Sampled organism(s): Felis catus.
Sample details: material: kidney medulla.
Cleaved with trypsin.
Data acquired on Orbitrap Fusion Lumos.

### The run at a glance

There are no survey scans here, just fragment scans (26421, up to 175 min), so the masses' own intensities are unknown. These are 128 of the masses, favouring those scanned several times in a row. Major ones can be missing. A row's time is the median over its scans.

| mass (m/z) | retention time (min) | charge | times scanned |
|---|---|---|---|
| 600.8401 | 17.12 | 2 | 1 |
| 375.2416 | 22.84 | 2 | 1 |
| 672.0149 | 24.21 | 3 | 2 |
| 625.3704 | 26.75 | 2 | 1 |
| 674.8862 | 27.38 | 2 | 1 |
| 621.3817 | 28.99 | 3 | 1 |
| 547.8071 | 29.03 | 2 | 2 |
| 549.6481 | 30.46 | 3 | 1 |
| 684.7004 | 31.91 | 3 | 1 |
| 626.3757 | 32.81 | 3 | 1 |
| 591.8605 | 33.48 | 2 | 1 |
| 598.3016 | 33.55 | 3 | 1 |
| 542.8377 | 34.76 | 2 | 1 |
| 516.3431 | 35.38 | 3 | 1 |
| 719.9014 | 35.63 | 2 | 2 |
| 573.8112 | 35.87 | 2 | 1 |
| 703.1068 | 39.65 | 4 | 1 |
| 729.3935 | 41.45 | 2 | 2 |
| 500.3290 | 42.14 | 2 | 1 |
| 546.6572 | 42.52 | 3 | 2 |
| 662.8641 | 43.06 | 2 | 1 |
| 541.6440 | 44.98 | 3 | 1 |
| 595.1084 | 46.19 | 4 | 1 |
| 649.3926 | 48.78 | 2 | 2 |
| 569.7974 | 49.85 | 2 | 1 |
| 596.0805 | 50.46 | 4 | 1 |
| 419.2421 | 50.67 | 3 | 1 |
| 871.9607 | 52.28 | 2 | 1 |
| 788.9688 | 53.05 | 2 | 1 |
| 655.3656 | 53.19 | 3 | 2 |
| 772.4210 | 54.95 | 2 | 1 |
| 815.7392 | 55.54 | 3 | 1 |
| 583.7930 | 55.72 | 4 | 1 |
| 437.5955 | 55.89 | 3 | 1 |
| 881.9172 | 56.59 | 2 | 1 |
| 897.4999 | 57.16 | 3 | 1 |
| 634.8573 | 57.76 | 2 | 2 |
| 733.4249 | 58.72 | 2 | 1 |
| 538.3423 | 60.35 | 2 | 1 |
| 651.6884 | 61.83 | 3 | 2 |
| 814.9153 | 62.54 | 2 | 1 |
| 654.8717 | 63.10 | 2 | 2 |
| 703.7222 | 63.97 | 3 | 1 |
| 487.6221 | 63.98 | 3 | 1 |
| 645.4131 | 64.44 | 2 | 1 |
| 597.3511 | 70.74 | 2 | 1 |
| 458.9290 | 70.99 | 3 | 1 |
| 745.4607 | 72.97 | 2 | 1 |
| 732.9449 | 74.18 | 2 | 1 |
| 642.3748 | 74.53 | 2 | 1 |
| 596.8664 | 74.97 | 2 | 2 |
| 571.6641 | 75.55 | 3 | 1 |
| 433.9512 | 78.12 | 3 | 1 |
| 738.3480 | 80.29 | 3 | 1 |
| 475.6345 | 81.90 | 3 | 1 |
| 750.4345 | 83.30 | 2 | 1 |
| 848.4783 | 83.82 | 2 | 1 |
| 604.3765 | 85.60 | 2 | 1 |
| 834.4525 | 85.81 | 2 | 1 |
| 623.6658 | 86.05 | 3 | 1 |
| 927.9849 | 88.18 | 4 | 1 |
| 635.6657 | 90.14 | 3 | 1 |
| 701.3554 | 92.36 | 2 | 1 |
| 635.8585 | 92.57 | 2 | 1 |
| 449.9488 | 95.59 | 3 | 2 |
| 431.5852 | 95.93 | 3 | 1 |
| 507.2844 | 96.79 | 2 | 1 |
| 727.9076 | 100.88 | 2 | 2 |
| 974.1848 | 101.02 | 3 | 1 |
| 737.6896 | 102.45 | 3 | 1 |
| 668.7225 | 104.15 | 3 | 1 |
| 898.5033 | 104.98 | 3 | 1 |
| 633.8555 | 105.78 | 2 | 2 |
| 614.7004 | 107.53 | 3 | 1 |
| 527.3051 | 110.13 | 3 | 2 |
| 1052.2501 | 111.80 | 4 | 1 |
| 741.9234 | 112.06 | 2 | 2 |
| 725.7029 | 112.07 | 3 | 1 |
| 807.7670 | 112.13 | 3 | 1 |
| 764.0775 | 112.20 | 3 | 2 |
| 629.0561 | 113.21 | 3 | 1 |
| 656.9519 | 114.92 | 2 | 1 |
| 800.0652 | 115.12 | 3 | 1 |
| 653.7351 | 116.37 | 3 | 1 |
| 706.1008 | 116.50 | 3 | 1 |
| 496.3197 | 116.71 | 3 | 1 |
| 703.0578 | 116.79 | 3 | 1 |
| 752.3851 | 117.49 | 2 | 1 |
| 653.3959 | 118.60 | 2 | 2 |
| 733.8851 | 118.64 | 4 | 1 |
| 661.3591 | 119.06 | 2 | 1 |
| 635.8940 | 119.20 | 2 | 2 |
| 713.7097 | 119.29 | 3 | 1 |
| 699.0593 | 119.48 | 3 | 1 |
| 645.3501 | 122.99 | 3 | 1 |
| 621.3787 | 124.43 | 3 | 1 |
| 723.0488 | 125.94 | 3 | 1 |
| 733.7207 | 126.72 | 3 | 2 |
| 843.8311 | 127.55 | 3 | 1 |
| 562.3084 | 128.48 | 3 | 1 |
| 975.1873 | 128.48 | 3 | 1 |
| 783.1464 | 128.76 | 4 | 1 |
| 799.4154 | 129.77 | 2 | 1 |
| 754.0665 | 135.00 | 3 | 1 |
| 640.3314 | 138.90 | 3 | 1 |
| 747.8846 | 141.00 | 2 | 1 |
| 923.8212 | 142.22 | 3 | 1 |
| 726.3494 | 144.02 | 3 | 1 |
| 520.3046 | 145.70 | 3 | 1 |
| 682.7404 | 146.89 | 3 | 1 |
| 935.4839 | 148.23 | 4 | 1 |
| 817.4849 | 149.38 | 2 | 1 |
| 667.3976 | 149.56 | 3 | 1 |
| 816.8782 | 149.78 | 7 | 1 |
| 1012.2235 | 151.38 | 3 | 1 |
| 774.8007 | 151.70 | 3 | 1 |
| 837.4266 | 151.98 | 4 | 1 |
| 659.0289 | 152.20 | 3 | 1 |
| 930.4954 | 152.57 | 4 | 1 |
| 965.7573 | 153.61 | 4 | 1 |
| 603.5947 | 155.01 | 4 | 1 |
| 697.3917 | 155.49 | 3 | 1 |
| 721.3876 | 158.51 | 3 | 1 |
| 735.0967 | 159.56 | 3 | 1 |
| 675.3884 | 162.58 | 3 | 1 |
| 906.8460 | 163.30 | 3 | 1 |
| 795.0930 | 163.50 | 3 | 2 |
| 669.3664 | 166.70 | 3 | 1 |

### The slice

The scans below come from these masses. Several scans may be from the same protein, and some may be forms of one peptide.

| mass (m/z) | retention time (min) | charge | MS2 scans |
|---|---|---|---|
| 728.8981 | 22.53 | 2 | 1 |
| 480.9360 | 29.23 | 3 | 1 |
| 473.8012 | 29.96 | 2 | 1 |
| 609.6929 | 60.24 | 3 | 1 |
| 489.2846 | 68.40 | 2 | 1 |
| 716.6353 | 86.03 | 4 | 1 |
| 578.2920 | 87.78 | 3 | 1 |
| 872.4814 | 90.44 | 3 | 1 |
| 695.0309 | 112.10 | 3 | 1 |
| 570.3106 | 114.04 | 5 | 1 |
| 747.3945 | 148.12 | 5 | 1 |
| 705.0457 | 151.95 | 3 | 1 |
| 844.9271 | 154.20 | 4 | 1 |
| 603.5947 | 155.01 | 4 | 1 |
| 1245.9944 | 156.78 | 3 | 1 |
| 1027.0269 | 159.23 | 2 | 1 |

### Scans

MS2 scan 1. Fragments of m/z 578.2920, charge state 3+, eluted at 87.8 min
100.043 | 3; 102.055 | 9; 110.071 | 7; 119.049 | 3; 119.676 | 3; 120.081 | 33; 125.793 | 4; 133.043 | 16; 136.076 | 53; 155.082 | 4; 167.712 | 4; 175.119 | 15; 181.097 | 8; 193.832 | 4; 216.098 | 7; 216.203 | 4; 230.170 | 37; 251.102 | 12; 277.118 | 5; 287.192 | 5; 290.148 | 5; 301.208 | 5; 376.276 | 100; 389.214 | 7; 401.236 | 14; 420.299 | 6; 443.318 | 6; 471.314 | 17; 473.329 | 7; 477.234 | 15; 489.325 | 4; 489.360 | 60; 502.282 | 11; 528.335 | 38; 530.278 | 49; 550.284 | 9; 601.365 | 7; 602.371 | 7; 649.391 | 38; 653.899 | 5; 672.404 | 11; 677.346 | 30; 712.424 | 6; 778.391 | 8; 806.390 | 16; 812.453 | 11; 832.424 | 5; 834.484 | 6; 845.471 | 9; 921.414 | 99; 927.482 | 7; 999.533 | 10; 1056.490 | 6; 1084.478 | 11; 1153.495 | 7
Peptide candidates:
* [TMT6plex]-GNEFEDYC[Carbamidomethyl]LK[TMT6plex] - very strong, 99%
Explained peaks:
- E immonium, 102.055
- F immonium, 120.081
- C(cam) immonium, 133.043
- Y immonium, 136.076
- intact tag, 230.170
- int EF, 277.118
- b1, 287.192
- y1, 376.276
- b2, 401.236
- y2, 489.360
- a3, 502.282
- b3, 530.278
- y3, 649.391
- b4, 677.346
- a5, 778.391
- b5, 806.390
- y4, 812.453
- b6, 921.414
- y5, 927.482
- a7, 1056.490
- b7, 1084.478

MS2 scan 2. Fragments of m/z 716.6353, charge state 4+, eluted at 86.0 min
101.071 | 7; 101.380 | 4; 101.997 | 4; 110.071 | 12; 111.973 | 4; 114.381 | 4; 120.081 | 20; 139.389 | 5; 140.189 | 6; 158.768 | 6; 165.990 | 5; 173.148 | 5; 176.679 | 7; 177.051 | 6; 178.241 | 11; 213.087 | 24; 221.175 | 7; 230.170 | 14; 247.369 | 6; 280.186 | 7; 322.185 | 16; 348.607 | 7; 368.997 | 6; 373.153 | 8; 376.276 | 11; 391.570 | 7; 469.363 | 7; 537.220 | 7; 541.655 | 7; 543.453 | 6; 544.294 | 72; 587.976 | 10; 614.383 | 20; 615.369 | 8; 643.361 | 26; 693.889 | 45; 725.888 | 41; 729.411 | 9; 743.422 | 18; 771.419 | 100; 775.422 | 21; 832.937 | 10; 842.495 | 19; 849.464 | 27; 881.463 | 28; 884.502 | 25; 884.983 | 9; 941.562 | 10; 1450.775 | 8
Peptide candidates:
* [TMT6plex]-GGAEVQIFAPDVPQM[Oxidation]HVIDHTK[TMT6plex] - very strong, 99%
Explained peaks:
- Q immonium, 101.071
- H immonium, 110.071
- F immonium, 120.081
- int PD, 213.087
- intact tag, 230.170
- int PQM[Oxidation], 373.153
- y1, 376.276
- b4, 544.294
- y13+++, 587.976
- y3, 614.383
- a5, 615.369
- b5, 643.361
- y10-CH4SO++, 693.889
- y10++, 725.888
- y4, 729.411
- a6, 743.422
- b6, 771.419
- y11++, 775.422
- y12++, 832.937
- y5, 842.495
- y13-CH4SO++, 849.464
- y13++, 881.463
- b7, 884.502
- y6, 941.562
- y10, 1450.775

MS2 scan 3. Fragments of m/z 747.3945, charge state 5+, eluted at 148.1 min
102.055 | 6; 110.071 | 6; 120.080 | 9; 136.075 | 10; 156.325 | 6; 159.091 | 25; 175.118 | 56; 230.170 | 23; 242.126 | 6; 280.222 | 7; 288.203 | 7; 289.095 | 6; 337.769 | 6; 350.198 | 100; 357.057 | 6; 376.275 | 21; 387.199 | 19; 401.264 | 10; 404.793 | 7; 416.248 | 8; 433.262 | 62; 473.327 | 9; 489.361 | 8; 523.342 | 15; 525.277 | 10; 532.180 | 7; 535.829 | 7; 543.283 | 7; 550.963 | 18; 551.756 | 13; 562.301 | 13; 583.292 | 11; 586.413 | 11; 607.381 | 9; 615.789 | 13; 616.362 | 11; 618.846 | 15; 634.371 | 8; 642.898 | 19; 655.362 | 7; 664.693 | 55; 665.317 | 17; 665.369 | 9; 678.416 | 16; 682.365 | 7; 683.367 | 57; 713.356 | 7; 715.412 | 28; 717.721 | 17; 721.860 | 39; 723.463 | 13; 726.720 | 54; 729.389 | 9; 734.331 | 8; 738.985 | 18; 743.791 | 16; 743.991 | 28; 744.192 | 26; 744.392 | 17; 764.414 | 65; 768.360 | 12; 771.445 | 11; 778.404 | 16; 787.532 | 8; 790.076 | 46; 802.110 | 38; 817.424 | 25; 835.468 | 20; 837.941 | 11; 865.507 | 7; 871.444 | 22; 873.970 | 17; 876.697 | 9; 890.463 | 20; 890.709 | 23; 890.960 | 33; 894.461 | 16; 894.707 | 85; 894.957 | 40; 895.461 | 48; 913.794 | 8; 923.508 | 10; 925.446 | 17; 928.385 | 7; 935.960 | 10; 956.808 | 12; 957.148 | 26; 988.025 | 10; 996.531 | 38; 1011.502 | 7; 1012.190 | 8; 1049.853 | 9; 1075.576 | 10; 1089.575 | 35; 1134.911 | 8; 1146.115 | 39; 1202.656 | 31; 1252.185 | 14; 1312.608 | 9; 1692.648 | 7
Peptide candidates:
* [TMT6plex]-K[TMT6plex]YDEELEERLVEWIIVQC[Carbamidomethyl]GADVGRPDR - very strong, 99%
Explained peaks:
- E immonium, 102.055
- Y immonium, 136.075
- W immonium, 159.091
- y1, 175.118
- intact tag, 230.170
- int QC[Carbamidomethyl], 289.095
- y6++, 350.198
- y3, 387.199
- b3++, 433.262
- b9+++, 550.963
- y10++, 551.756
- b5++, 562.301
- y5-NH3, 583.292
- y11++, 615.789
- b6++, 618.846
- b12+++, 664.693
- y12++, 665.317
- y6-NH3, 682.365
- b7++, 683.367
- y13++, 721.860
- b13+++, 726.720
- parent-H2O^5, 743.791
- parent-NH3^5, 743.991
- parent-NH3^5 13C, 744.192
- parent-NH3^5 13C2, 744.392
- b14+++, 764.414
- y14++, 778.404
- y20+++, 790.076
- b15+++, 802.110
- b9-NH3++, 817.424
- y15++, 871.444
- b10-NH3++, 873.970
- y23+++, 913.794
- b11-NH3++, 923.508
- y9-NH3, 925.446
- y16++, 935.960
- y24+++, 956.808
- y24+++ 13C, 957.148
- b12-NH3++, 988.025
- b12++, 996.531
- b21+++, 1012.190
- b13++, 1089.575
- b14++, 1146.115
- b15++, 1202.656
- b16++, 1252.185
- y12-NH3, 1312.608

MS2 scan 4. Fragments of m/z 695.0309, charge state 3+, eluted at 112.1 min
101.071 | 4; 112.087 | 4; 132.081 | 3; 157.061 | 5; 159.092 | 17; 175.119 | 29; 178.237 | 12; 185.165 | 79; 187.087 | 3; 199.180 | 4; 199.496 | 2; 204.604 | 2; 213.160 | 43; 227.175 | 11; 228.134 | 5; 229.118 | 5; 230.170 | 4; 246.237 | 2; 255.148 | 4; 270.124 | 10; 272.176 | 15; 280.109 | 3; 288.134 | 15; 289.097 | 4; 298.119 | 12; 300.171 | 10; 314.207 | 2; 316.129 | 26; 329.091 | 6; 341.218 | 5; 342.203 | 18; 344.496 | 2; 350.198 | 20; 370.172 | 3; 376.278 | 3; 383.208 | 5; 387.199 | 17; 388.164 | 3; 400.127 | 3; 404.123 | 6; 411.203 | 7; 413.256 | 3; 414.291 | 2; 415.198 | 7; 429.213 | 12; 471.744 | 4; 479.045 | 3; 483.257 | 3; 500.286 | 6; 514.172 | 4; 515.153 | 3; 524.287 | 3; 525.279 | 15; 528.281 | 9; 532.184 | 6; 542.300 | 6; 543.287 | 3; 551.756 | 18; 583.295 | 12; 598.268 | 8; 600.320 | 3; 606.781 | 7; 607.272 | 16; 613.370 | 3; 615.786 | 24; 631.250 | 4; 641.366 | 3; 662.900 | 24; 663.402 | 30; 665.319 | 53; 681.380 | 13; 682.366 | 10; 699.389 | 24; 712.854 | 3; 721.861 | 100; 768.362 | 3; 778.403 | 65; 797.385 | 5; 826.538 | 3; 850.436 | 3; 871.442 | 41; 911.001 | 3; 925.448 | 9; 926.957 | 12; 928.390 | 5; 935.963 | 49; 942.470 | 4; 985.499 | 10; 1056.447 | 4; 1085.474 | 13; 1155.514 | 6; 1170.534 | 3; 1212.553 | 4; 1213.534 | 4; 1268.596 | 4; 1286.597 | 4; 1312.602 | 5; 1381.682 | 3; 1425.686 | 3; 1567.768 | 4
Against scan 3, this peptide measures about 1649.87 Da lighter. The peaks in common include that scan's y6++, y10++, y11++, y12++, y13++, y14++, y15++ and y16++.
Peptide candidates:
* LVEWIIVQC[Carbamidomethyl]GADVGRPDR - very strong, 99%
Explained peaks:
- Q immonium, 101.071
- R-NH3 immonium, 112.087
- W immonium, 159.092
- y1, 175.119
- a2, 185.165
- int II-CO, 199.180
- b2, 213.160
- int II, 227.175
- int VQ, 228.134
- int VE, 229.118
- int WI-CO, 272.176
- int EW-CO, 288.134
- int QC[Carbamidomethyl], 289.097
- int EW-H2O, 298.119
- int WI, 300.171
- a3, 314.207
- int EW, 316.129
- int IVQ, 341.218
- b3, 342.203
- y6++, 350.198
- y3-NH3, 370.172
- y3, 387.199
- int VQC[Carbamidomethyl], 388.164
- int C[Carbamidomethyl]GAD, 404.123
- int EWI-H2O, 411.203
- int WII, 413.256
- int VEW, 415.198
- int EWI, 429.213
- y9++, 471.744
- a4, 500.286
- b4, 528.281
- int EWII, 542.300
- y10++, 551.756
- y5-NH3, 583.295
- y5, 600.320
- y11-H2O++, 606.781
- y11-NH3++, 607.272
- a5, 613.370
- y11++, 615.786
- b5, 641.366
- y12++, 665.319
- y6-H2O, 681.380
- y6-NH3, 682.366
- y6, 699.389
- y13-H2O++, 712.854
- y13++, 721.861
- y14++, 778.403
- y7-NH3, 797.385
- y15++, 871.442
- y9-NH3, 925.448
- y16-H2O++, 926.957
- y16++, 935.963
- y9, 942.470
- y17++, 985.499
- y10-NH3, 1085.474
- y11-H2O, 1212.553
- y11-NH3, 1213.534
- y12-NH3, 1312.602
- y13-NH3, 1425.686

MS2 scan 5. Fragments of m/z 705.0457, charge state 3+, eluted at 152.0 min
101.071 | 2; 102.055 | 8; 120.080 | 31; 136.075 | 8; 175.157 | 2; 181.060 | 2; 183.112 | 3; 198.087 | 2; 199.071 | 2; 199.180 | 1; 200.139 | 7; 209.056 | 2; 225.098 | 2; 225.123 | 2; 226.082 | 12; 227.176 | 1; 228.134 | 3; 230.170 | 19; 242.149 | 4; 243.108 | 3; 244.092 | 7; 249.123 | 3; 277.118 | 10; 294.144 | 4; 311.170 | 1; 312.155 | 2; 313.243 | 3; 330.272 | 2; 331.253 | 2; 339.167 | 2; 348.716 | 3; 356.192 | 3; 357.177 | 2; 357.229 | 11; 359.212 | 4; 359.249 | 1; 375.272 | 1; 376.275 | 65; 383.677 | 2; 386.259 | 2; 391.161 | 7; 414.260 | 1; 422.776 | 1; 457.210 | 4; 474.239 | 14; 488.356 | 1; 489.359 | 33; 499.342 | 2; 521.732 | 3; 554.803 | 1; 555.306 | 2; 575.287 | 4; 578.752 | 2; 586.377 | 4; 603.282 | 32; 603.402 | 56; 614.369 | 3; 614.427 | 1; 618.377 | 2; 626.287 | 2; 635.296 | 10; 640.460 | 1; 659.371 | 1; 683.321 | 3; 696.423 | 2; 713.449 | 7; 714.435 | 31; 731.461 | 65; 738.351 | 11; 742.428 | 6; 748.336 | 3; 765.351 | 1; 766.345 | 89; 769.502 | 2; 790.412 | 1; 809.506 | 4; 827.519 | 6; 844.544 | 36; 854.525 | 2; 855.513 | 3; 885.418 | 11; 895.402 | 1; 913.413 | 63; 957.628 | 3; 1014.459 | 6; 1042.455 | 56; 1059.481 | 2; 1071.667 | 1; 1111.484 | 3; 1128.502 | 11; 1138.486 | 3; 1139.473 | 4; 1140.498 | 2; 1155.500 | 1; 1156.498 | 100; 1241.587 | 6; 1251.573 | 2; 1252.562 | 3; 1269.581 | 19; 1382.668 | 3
Peptide candidates:
* [TMT6plex]-EDEYFENIIQNLK[TMT6plex] - very strong, 99%
Explained peaks:
- Q immonium, 101.071
- E immonium, 102.055
- F immonium, 120.080
- Y immonium, 136.075
- int II-CO, 199.180
- int NI-CO, 200.139
- int EN-H2O, 226.082
- int II, 227.176
- int NI, 228.134
- intact tag, 230.170
- int IQ, 242.149
- int QN, 243.108
- int EN, 244.092
- int FE-CO, 249.123
- int FE, 277.118
- int ENI-H2O, 339.167
- int IQN, 356.192
- int ENI, 357.177
- b1, 359.212
- y1-NH3, 359.249
- y1, 376.275
- int FEN, 391.161
- y5-NH3++, 414.260
- y5++, 422.776
- b2, 474.239
- y2, 489.359
- a3, 575.287
- y3-NH3, 586.377
- b3, 603.282
- y3, 603.402
- y4-H2O, 713.449
- y4-NH3, 714.435
- y4, 731.461
- a4, 738.351
- b4-H2O, 748.336
- b4, 766.345
- y5-NH3, 827.519
- y5, 844.544
- a5, 885.418
- b5-H2O, 895.402
- b5, 913.413
- y6, 957.628
- a6, 1014.459
- b6, 1042.455
- y7, 1071.667
- a7, 1128.502
- b7-H2O, 1138.486
- b7-NH3, 1139.473
- b7, 1156.498
- a8, 1241.587
- b8-H2O, 1251.573
- b8-NH3, 1252.562
- b8, 1269.581
- b9, 1382.668

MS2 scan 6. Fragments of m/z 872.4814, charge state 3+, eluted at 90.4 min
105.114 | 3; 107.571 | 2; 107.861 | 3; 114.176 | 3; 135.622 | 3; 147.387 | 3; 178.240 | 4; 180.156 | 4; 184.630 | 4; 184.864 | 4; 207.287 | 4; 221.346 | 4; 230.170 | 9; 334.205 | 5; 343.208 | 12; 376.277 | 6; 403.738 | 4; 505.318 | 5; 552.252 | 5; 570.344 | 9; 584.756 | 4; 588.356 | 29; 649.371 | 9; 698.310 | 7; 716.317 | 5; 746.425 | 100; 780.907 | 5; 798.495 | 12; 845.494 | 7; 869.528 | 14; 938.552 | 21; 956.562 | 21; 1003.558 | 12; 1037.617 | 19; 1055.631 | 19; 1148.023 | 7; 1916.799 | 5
Peptide candidates:
* [TMT6plex]-TVGTPIASVPGSTNTGTVPGSEK[TMT6plex] - very strong, 99%
Explained peaks:
- intact tag, 230.170
- y1, 376.277
- y2, 505.318
- b4-H2O, 570.344
- b4, 588.356
- y4, 649.371
- y5, 746.425
- y14++, 780.907
- b6, 798.495
- y6, 845.494
- b7, 869.528
- b8-H2O, 938.552
- b8, 956.562
- y8, 1003.558
- b9-H2O, 1037.617
- b9, 1055.631

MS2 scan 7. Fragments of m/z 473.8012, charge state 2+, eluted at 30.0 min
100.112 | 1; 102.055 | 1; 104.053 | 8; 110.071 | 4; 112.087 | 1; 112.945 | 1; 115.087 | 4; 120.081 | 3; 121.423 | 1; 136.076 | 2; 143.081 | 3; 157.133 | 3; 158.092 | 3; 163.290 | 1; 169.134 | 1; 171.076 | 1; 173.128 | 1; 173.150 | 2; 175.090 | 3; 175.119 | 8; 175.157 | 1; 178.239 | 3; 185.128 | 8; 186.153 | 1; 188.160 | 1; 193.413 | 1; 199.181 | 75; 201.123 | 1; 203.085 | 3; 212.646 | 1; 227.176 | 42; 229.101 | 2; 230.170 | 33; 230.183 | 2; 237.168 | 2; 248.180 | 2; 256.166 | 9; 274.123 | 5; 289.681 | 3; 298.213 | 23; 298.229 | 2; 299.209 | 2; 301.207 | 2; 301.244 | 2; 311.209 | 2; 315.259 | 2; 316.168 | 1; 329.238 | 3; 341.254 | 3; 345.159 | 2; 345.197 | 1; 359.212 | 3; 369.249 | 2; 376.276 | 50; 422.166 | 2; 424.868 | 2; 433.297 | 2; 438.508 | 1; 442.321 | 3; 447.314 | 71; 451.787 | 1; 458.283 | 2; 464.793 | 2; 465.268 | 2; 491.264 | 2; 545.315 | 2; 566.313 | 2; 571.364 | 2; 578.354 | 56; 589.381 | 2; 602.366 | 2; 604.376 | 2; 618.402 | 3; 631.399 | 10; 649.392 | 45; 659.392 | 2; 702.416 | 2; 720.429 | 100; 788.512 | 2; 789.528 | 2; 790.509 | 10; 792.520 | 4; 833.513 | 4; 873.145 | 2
Peptide candidates:
* IIAAMAK[TMT6plex] - very strong, 99%
Explained peaks:
- M immonium, 104.053
- int AA-CO, 115.087
- int AA, 143.081
- int IA-CO, 157.133
- int AM-CO, 175.090
- int IA, 185.128
- a2, 199.181
- int AM, 203.085
- b2, 227.176
- intact tag, 230.170
- int IAA, 256.166
- int AAM, 274.123
- b3, 298.213
- a4, 341.254
- int AAMA, 345.159
- b4, 369.249
- y1, 376.276
- y2, 447.314
- parent-H2O++, 464.793
- y3, 578.354
- y4, 649.392
- y5, 720.429
- y6, 833.513

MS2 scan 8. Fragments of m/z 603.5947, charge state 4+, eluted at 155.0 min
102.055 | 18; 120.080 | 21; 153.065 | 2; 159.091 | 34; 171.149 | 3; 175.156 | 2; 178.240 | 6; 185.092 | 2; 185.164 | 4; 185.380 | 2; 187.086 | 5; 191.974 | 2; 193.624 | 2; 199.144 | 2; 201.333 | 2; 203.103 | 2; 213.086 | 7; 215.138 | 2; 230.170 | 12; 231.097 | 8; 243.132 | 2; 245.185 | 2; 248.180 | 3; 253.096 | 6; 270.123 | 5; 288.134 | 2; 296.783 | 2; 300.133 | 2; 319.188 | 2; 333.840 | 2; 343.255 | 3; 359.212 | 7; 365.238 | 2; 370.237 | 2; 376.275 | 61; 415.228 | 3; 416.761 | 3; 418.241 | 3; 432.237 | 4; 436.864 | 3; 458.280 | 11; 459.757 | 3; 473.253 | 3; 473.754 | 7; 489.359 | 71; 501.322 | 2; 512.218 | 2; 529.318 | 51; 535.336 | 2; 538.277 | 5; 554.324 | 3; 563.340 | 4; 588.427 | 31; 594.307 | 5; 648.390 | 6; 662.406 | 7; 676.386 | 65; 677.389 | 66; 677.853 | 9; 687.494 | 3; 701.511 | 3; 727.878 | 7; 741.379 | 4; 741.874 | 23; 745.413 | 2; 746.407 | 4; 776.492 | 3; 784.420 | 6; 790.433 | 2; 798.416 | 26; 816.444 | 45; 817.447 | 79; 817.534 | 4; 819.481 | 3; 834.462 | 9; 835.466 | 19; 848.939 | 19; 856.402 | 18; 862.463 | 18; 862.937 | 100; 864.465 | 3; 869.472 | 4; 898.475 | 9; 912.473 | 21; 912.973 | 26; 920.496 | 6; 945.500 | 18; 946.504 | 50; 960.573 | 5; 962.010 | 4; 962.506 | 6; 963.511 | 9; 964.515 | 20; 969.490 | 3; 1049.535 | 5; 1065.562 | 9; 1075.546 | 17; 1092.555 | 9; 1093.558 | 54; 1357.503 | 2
Peptide candidates:
* [TMT6plex]-YSNFDILRDELEVVLK[TMT6plex] - very strong, 99%
Explained peaks:
- E immonium, 102.055
- F immonium, 120.080
- intact tag, 230.170
- y2++, 245.185
- a1, 365.238
- y1, 376.275
- y2, 489.359
- y3, 588.427
- b3, 594.307
- y4, 687.494
- b4, 741.379
- b10++, 741.874
- b11++, 798.416
- b5, 856.402
- b12++, 862.937
- b13++, 912.473
- b13++ 13C, 912.973
- b14++, 962.010
- b14++ 13C, 962.506
- b6, 969.490

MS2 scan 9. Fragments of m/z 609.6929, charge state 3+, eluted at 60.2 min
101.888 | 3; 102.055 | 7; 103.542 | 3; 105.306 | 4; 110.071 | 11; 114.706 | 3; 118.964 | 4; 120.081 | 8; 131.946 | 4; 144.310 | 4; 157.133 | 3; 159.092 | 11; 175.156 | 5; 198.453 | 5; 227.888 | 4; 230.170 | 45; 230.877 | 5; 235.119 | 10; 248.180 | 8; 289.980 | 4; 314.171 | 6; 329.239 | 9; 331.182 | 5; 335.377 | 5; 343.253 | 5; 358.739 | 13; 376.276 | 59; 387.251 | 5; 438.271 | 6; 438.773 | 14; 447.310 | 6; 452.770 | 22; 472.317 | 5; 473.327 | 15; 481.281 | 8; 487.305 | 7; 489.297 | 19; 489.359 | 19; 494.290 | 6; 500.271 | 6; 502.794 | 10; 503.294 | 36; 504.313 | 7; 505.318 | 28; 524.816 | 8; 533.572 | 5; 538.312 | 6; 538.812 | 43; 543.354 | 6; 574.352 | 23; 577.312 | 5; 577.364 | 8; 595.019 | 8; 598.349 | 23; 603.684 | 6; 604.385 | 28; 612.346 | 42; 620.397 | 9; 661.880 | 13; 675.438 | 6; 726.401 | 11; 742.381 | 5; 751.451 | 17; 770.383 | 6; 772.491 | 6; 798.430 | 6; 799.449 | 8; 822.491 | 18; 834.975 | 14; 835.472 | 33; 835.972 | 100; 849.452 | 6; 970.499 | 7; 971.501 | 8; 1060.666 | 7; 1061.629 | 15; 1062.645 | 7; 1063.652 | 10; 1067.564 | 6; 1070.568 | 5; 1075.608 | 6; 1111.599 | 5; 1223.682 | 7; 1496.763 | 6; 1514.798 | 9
Peptide candidates:
* [TMT6plex]-K[TMT6plex]EGMTAFVEK[TMT6plex] - very strong, 99%
Explained peaks:
- E immonium, 102.055
- F immonium, 120.081
- intact tag, 230.170
- b2++, 358.739
- y1, 376.276
- b3++, 387.251
- b4++, 452.770
- y2-H2O, 487.305
- b5-H2O++, 494.290
- b5++, 503.294
- y2, 505.318
- b6++, 538.812
- parent-H2O+++, 603.684
- y3, 604.385
- b7++, 612.346
- b8++, 661.880
- b9++, 726.401
- y4, 751.451
- y5, 822.491
- y8, 1111.599
- b7, 1223.682

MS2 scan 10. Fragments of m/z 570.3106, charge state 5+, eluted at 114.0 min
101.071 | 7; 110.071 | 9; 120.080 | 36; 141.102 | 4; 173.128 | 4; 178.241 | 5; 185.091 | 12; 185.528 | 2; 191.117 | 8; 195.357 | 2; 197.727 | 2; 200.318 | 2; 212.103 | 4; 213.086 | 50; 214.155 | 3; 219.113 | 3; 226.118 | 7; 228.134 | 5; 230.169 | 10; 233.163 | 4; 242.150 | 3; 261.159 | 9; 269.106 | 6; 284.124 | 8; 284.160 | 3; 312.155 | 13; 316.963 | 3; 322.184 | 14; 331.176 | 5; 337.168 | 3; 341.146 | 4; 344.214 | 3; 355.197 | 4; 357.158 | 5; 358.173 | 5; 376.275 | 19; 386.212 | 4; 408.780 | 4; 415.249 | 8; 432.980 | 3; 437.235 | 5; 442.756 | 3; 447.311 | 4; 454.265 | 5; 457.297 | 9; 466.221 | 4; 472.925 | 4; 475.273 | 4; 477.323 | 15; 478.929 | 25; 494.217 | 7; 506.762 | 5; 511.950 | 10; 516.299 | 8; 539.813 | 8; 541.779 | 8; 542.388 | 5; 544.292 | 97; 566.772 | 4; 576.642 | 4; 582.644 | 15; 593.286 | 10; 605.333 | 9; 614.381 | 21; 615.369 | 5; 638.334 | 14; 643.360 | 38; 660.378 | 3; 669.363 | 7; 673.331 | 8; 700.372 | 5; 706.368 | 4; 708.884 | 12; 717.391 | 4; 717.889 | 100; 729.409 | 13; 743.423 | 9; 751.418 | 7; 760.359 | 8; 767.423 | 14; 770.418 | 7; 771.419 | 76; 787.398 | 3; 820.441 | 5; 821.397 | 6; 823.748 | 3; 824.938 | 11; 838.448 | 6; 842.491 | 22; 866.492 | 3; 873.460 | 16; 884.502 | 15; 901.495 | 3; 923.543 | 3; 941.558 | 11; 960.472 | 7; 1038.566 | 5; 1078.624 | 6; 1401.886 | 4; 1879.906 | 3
Compared with scan 2, the neutral mass is about 16.00 Da lighter. Recurring here: scan 2's b5, b6, b7, y1, y3, y4, y5 and y6. Moved by the same mass, divided by the ion's charge: scan 2's y10++ to 717.889, y11++ to 767.423, y12++ to 824.938, y13++ to 873.460, y13+++ to 582.644.
Peptide candidates:
* [TMT6plex]-GGAEVQIFAPDVPQMHVIDHTK[TMT6plex] - very strong, 99%
Explained peaks:
- Q immonium, 101.071
- H immonium, 110.071
- F immonium, 120.080
- int PD-CO, 185.091
- int FA-CO, 191.117
- int PD, 213.086
- int QI-CO, 214.155
- int FA, 219.113
- int PQ, 226.118
- int VQ, 228.134
- intact tag, 230.169
- int IF-CO, 233.163
- int QI, 242.150
- int IF, 261.159
- int MH, 269.106
- int APD, 284.124
- int PDV, 312.155
- b2, 344.214
- int PQM, 357.158
- y1, 376.275
- b3, 415.249
- y2, 477.323
- y10+++, 478.929
- int PQMH, 494.217
- y11+++, 511.950
- a4, 516.299
- y7++, 539.813
- b4, 544.292
- y13+++, 582.644
- int PQMHV, 593.286
- y8++, 605.333
- y3, 614.381
- a5, 615.369
- b5, 643.360
- y9++, 669.363
- int PQMHVI, 706.368
- y10-H2O++, 708.884
- y10++, 717.889
- y4, 729.409
- a6, 743.423
- y11++, 767.423
- b6, 771.419
- y12++, 824.938
- y5, 842.491
- b7-H2O, 866.492
- y13++, 873.460
- b7, 884.502
- y6-H2O, 923.543
- y6, 941.558
- y7, 1078.624

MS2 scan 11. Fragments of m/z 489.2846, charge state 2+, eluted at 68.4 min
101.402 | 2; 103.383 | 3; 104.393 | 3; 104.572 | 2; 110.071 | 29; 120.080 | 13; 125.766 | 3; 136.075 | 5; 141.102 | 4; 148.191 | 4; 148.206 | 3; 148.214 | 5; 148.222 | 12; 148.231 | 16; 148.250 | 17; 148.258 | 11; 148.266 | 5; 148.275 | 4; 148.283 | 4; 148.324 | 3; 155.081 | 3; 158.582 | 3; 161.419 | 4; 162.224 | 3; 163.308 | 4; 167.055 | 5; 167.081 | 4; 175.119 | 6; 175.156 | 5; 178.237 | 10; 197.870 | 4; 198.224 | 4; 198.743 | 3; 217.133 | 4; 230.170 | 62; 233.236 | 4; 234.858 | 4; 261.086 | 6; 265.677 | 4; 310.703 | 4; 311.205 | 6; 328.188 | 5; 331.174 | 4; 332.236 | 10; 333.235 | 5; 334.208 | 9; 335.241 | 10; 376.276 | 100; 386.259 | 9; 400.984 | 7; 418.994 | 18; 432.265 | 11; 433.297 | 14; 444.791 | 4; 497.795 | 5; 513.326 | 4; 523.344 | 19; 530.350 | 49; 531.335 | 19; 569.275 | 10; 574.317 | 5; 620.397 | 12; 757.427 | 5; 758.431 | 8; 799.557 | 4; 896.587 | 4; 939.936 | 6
Peptide candidates: unknown

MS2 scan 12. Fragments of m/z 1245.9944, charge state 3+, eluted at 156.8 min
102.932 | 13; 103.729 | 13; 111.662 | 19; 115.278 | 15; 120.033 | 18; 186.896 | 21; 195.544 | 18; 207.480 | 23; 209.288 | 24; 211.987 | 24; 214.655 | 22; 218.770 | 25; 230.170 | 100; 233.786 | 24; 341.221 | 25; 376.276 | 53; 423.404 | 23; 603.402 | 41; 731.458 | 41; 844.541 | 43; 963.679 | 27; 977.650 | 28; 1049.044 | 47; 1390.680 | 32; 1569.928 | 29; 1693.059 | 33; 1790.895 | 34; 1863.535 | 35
Relative to scan 5, the neutral mass is about 1622.85 Da heavier. Recurring here: that scan's y1, y3, y4 and y5.
Peptide candidates:
* [TMT6plex]-LNNEYLELNYK[TMT6plex]EDEYFENIIQNLK[TMT6plex] - weak, 60%
Explained peaks:
- intact tag, 230.170
- y1, 376.276
- y3, 603.402
- y4, 731.458
- y5, 844.541
- b13++, 1049.044

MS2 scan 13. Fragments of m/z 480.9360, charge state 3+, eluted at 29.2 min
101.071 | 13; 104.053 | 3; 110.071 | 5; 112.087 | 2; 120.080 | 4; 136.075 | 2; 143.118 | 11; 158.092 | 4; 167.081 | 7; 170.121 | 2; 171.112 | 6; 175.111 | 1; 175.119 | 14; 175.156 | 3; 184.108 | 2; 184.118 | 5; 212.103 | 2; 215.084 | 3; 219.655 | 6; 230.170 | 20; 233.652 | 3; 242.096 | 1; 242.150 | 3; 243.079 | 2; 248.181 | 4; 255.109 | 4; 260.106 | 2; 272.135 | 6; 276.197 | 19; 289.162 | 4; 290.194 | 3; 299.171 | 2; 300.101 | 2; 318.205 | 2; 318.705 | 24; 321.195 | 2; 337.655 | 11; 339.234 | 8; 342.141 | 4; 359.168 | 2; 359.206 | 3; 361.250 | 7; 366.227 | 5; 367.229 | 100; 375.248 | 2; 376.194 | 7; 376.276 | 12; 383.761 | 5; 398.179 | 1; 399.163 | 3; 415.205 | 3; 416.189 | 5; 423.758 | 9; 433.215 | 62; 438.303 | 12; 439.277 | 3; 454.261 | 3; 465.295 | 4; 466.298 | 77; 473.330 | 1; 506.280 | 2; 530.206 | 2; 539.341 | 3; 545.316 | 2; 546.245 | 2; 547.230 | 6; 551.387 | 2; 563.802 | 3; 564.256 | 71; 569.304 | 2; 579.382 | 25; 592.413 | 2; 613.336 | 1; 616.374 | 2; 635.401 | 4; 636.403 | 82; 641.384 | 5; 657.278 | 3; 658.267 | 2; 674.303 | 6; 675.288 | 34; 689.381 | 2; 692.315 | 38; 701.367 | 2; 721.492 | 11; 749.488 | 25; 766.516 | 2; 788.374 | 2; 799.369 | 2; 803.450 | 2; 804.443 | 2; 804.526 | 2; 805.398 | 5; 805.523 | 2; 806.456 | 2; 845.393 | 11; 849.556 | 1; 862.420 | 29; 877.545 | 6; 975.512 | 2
Peptide candidates:
* [TMT6plex]-HVIGLQMGSNR - very strong, 99%
Explained peaks:
- Q immonium, 101.071
- M immonium, 104.053
- H immonium, 110.071
- R-NH3 immonium, 112.087
- int IG-CO, 143.118
- y1-NH3, 158.092
- int IG, 171.112
- y1, 175.119
- b1++, 184.118
- intact tag, 230.170
- b2++, 233.652
- int LQ, 242.150
- int QM, 260.106
- y2-NH3, 272.135
- y2, 289.162
- b3++, 290.194
- int GLQ, 299.171
- b4++, 318.705
- y6-H2O++, 337.655
- a1, 339.234
- y3-NH3, 359.168
- b1, 367.229
- b5++, 375.248
- y3, 376.194
- y4-H2O, 415.205
- y4-NH3, 416.189
- y4, 433.215
- a2, 438.303
- b6++, 439.277
- b2, 466.298
- y5-H2O, 546.245
- y5-NH3, 547.230
- a3, 551.387
- y5, 564.256
- b3, 579.382
- b4, 636.403
- y6-H2O, 674.303
- y6-NH3, 675.288
- y6, 692.315
- a5, 721.492
- b5, 749.488
- y7-NH3, 788.374
- y7, 805.398
- y8-NH3, 845.393
- a6, 849.556
- y8, 862.420
- b6, 877.545
- y9, 975.512

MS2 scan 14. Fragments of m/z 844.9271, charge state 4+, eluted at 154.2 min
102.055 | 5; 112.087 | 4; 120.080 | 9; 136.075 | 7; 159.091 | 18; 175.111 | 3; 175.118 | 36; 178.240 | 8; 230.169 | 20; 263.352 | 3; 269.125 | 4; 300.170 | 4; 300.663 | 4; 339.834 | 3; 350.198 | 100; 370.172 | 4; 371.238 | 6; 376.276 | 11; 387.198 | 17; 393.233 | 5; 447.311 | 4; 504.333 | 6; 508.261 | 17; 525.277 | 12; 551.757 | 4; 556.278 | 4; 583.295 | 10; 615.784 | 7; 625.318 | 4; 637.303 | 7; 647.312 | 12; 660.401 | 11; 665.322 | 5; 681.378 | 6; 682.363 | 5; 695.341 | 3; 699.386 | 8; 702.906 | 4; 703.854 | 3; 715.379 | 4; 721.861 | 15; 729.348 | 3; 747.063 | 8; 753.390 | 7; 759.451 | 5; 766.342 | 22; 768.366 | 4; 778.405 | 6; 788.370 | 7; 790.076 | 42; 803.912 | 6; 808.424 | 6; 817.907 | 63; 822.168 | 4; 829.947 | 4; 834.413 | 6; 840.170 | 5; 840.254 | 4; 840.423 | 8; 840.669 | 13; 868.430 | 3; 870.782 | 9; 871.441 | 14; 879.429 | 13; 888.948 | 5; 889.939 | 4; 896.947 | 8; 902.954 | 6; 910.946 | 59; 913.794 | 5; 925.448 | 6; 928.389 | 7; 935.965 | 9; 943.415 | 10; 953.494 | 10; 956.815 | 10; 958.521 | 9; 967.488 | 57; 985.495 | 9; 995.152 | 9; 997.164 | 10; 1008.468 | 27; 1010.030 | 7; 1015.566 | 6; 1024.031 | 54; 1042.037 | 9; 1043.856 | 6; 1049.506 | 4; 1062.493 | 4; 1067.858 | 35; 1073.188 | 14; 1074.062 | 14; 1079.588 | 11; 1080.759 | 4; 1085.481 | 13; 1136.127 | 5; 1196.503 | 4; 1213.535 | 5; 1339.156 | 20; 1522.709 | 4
Peptide candidates:
* [TMT6plex]-YDEELEERLVEWIIVQC[Carbamidomethyl]GADVGRPDR as its M+1 isotope - very strong, 99%
Explained peaks:
- E immonium, 102.055
- R-NH3 immonium, 112.087
- Y immonium, 136.075
- W immonium, 159.091
- y1, 175.118
- intact tag, 230.169
- int WI, 300.170
- y5++, 300.663
- y6++, 350.198
- y3-NH3, 370.172
- y3, 387.198
- b1, 393.233
- b2, 508.261
- y10++, 551.757
- y5-NH3, 583.295
- y11++, 615.784
- b3, 637.303
- b8++, 647.312
- y12++, 665.322
- y6-H2O, 681.378
- y6-NH3, 682.363
- b9-NH3++, 695.341
- y6, 699.386
- b9++, 703.854
- y13++, 721.861
- y19+++, 747.063
- b10++, 753.390
- b4, 766.342
- y14++, 778.405
- y20+++, 790.076
- b11++, 817.907
- parent-H2O++++, 840.170
- parent-NH3++++, 840.423
- parent-NH3++++ 13C, 840.669
- y8-NH3, 868.430
- y22+++, 870.782
- y15++, 871.441
- b5, 879.429
- b12++, 910.946
- y23+++, 913.794
- y9-NH3, 925.448
- y16++, 935.965
- y24+++, 956.815
- b13++, 967.488
- y17++, 985.495
- y25+++, 995.152
- b23+++, 997.164
- b6, 1008.468
- b14++, 1024.031
- y18++, 1042.037
- b25+++, 1067.858
- y10-NH3, 1085.481
- y11-NH3, 1213.535
- b20++, 1339.156

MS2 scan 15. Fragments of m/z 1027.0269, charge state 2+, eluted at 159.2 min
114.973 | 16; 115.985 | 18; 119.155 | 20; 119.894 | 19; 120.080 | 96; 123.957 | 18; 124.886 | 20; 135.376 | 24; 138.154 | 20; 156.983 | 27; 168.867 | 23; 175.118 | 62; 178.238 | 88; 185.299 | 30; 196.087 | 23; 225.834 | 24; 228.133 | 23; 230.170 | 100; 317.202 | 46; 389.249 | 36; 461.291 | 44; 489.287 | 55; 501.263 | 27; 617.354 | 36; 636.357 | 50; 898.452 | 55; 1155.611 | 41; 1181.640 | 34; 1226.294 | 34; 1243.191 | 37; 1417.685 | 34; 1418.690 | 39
Peptide candidates:
* [TMT6plex]-STAFFDEFTFLELTR - strong, 90%
Explained peaks:
- F immonium, 120.080
- y1, 175.118
- intact tag, 230.170
- b1, 317.202
- y3, 389.249
- a3, 461.291
- b3, 489.287
- y4-NH3, 501.263
- b4, 636.357
- b6, 898.452
- y9, 1155.611
- y11, 1417.685
- y11 13C, 1418.690

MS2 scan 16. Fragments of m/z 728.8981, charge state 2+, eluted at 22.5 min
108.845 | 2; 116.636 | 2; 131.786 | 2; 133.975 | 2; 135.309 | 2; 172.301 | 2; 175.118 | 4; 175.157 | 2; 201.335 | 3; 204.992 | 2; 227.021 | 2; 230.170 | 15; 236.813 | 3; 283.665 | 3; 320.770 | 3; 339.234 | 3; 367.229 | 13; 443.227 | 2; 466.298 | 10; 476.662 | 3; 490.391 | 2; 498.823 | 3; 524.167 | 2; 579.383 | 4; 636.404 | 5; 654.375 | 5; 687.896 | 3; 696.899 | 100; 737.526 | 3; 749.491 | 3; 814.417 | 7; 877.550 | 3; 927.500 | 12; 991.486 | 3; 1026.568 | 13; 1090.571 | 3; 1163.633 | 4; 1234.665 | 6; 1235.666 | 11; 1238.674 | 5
Against scan 13, this peptide measures about 16.00 Da heavier. Shared peaks include that scan's b1, b2, b3, b4, b5, b6 and y1. Moved by the same mass: that scan's y9 to 991.486.
Peptide candidates:
* [TMT6plex]-HVIGLQM[Oxidation]GSNR - very strong, 99%
Explained peaks:
- y1, 175.118
- intact tag, 230.170
- a1, 339.234
- b1, 367.229
- b2, 466.298
- b3, 579.383
- b4, 636.404
- parent-CH4SO++, 696.899
- b5, 749.491
- y8-CH4SO, 814.417
- b6, 877.550
- y9-CH4SO, 927.500
- y9, 991.486
- y10-CH4SO, 1026.568
- y10, 1090.571

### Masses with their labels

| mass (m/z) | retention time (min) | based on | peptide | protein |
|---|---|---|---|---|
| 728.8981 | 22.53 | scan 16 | [TMT6plex]-HVIGLQM[Oxidation]GSNR | TAGLN |
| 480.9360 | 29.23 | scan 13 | [TMT6plex]-HVIGLQMGSNR | TAGLN |
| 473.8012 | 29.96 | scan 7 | IIAAMAK[TMT6plex] | Enoyl-CoA hydratase, mitochondrial (A0ABI7X9J1) |
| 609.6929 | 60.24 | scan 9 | [TMT6plex]-K[TMT6plex]EGMTAFVEK[TMT6plex] | Enoyl-CoA hydratase, mitochondrial (A0ABI7X9J1) |
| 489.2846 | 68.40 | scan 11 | unassigned | - |
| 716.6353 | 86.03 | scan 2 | [TMT6plex]-GGAEVQIFAPDVPQM[Oxidation]HVIDHTK[TMT6plex] | ES1 protein homolog, mitochondrial (A0ABI7YWJ1) |
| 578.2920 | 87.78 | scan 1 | [TMT6plex]-GNEFEDYC[Carbamidomethyl]LK[TMT6plex] | DDX6 |
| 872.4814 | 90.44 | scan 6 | [TMT6plex]-TVGTPIASVPGSTNTGTVPGSEK[TMT6plex] | PSMD1 |
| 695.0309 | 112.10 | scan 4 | LVEWIIVQC[Carbamidomethyl]GADVGRPDR | TAGLN |
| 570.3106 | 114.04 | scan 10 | [TMT6plex]-GGAEVQIFAPDVPQMHVIDHTK[TMT6plex] | ES1 protein homolog, mitochondrial (A0ABI7YWJ1) |
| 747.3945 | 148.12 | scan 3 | [TMT6plex]-K[TMT6plex]YDEELEERLVEWIIVQC[Carbamidomethyl]GADVGRPDR | TAGLN |
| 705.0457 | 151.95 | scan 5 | [TMT6plex]-EDEYFENIIQNLK[TMT6plex] | MME |
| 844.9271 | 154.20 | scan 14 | [TMT6plex]-YDEELEERLVEWIIVQC[Carbamidomethyl]GADVGRPDR as its M+1 isotope | TAGLN |
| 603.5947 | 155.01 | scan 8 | [TMT6plex]-YSNFDILRDELEVVLK[TMT6plex] | MME |
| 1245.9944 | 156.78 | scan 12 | [TMT6plex]-LNNEYLELNYK[TMT6plex]EDEYFENIIQNLK[TMT6plex] (uncertain) | MME, if the peptide is right |
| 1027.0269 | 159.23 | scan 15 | [TMT6plex]-STAFFDEFTFLELTR | VNN1 |

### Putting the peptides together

- Scans 3, 4, 13, 14 and 16: 4 peptides of Transgelin (TAGLN, A0ABI8ADB1). These scans cover residues 50-76 and 202-212 of its 230 residues.
- Scans 5 and 8: 2 peptides of Neprilysin (MME, A0ABI7WS94). These scans cover residues 103-118 and 503-515 of its 749 residues. Scan 12 may belong here too.
- Scans 7 and 9: 2 peptides of Enoyl-CoA hydratase, mitochondrial (A0ABI7X9J1). These scans cover residues 459-465 and 497-506 of its 514 residues.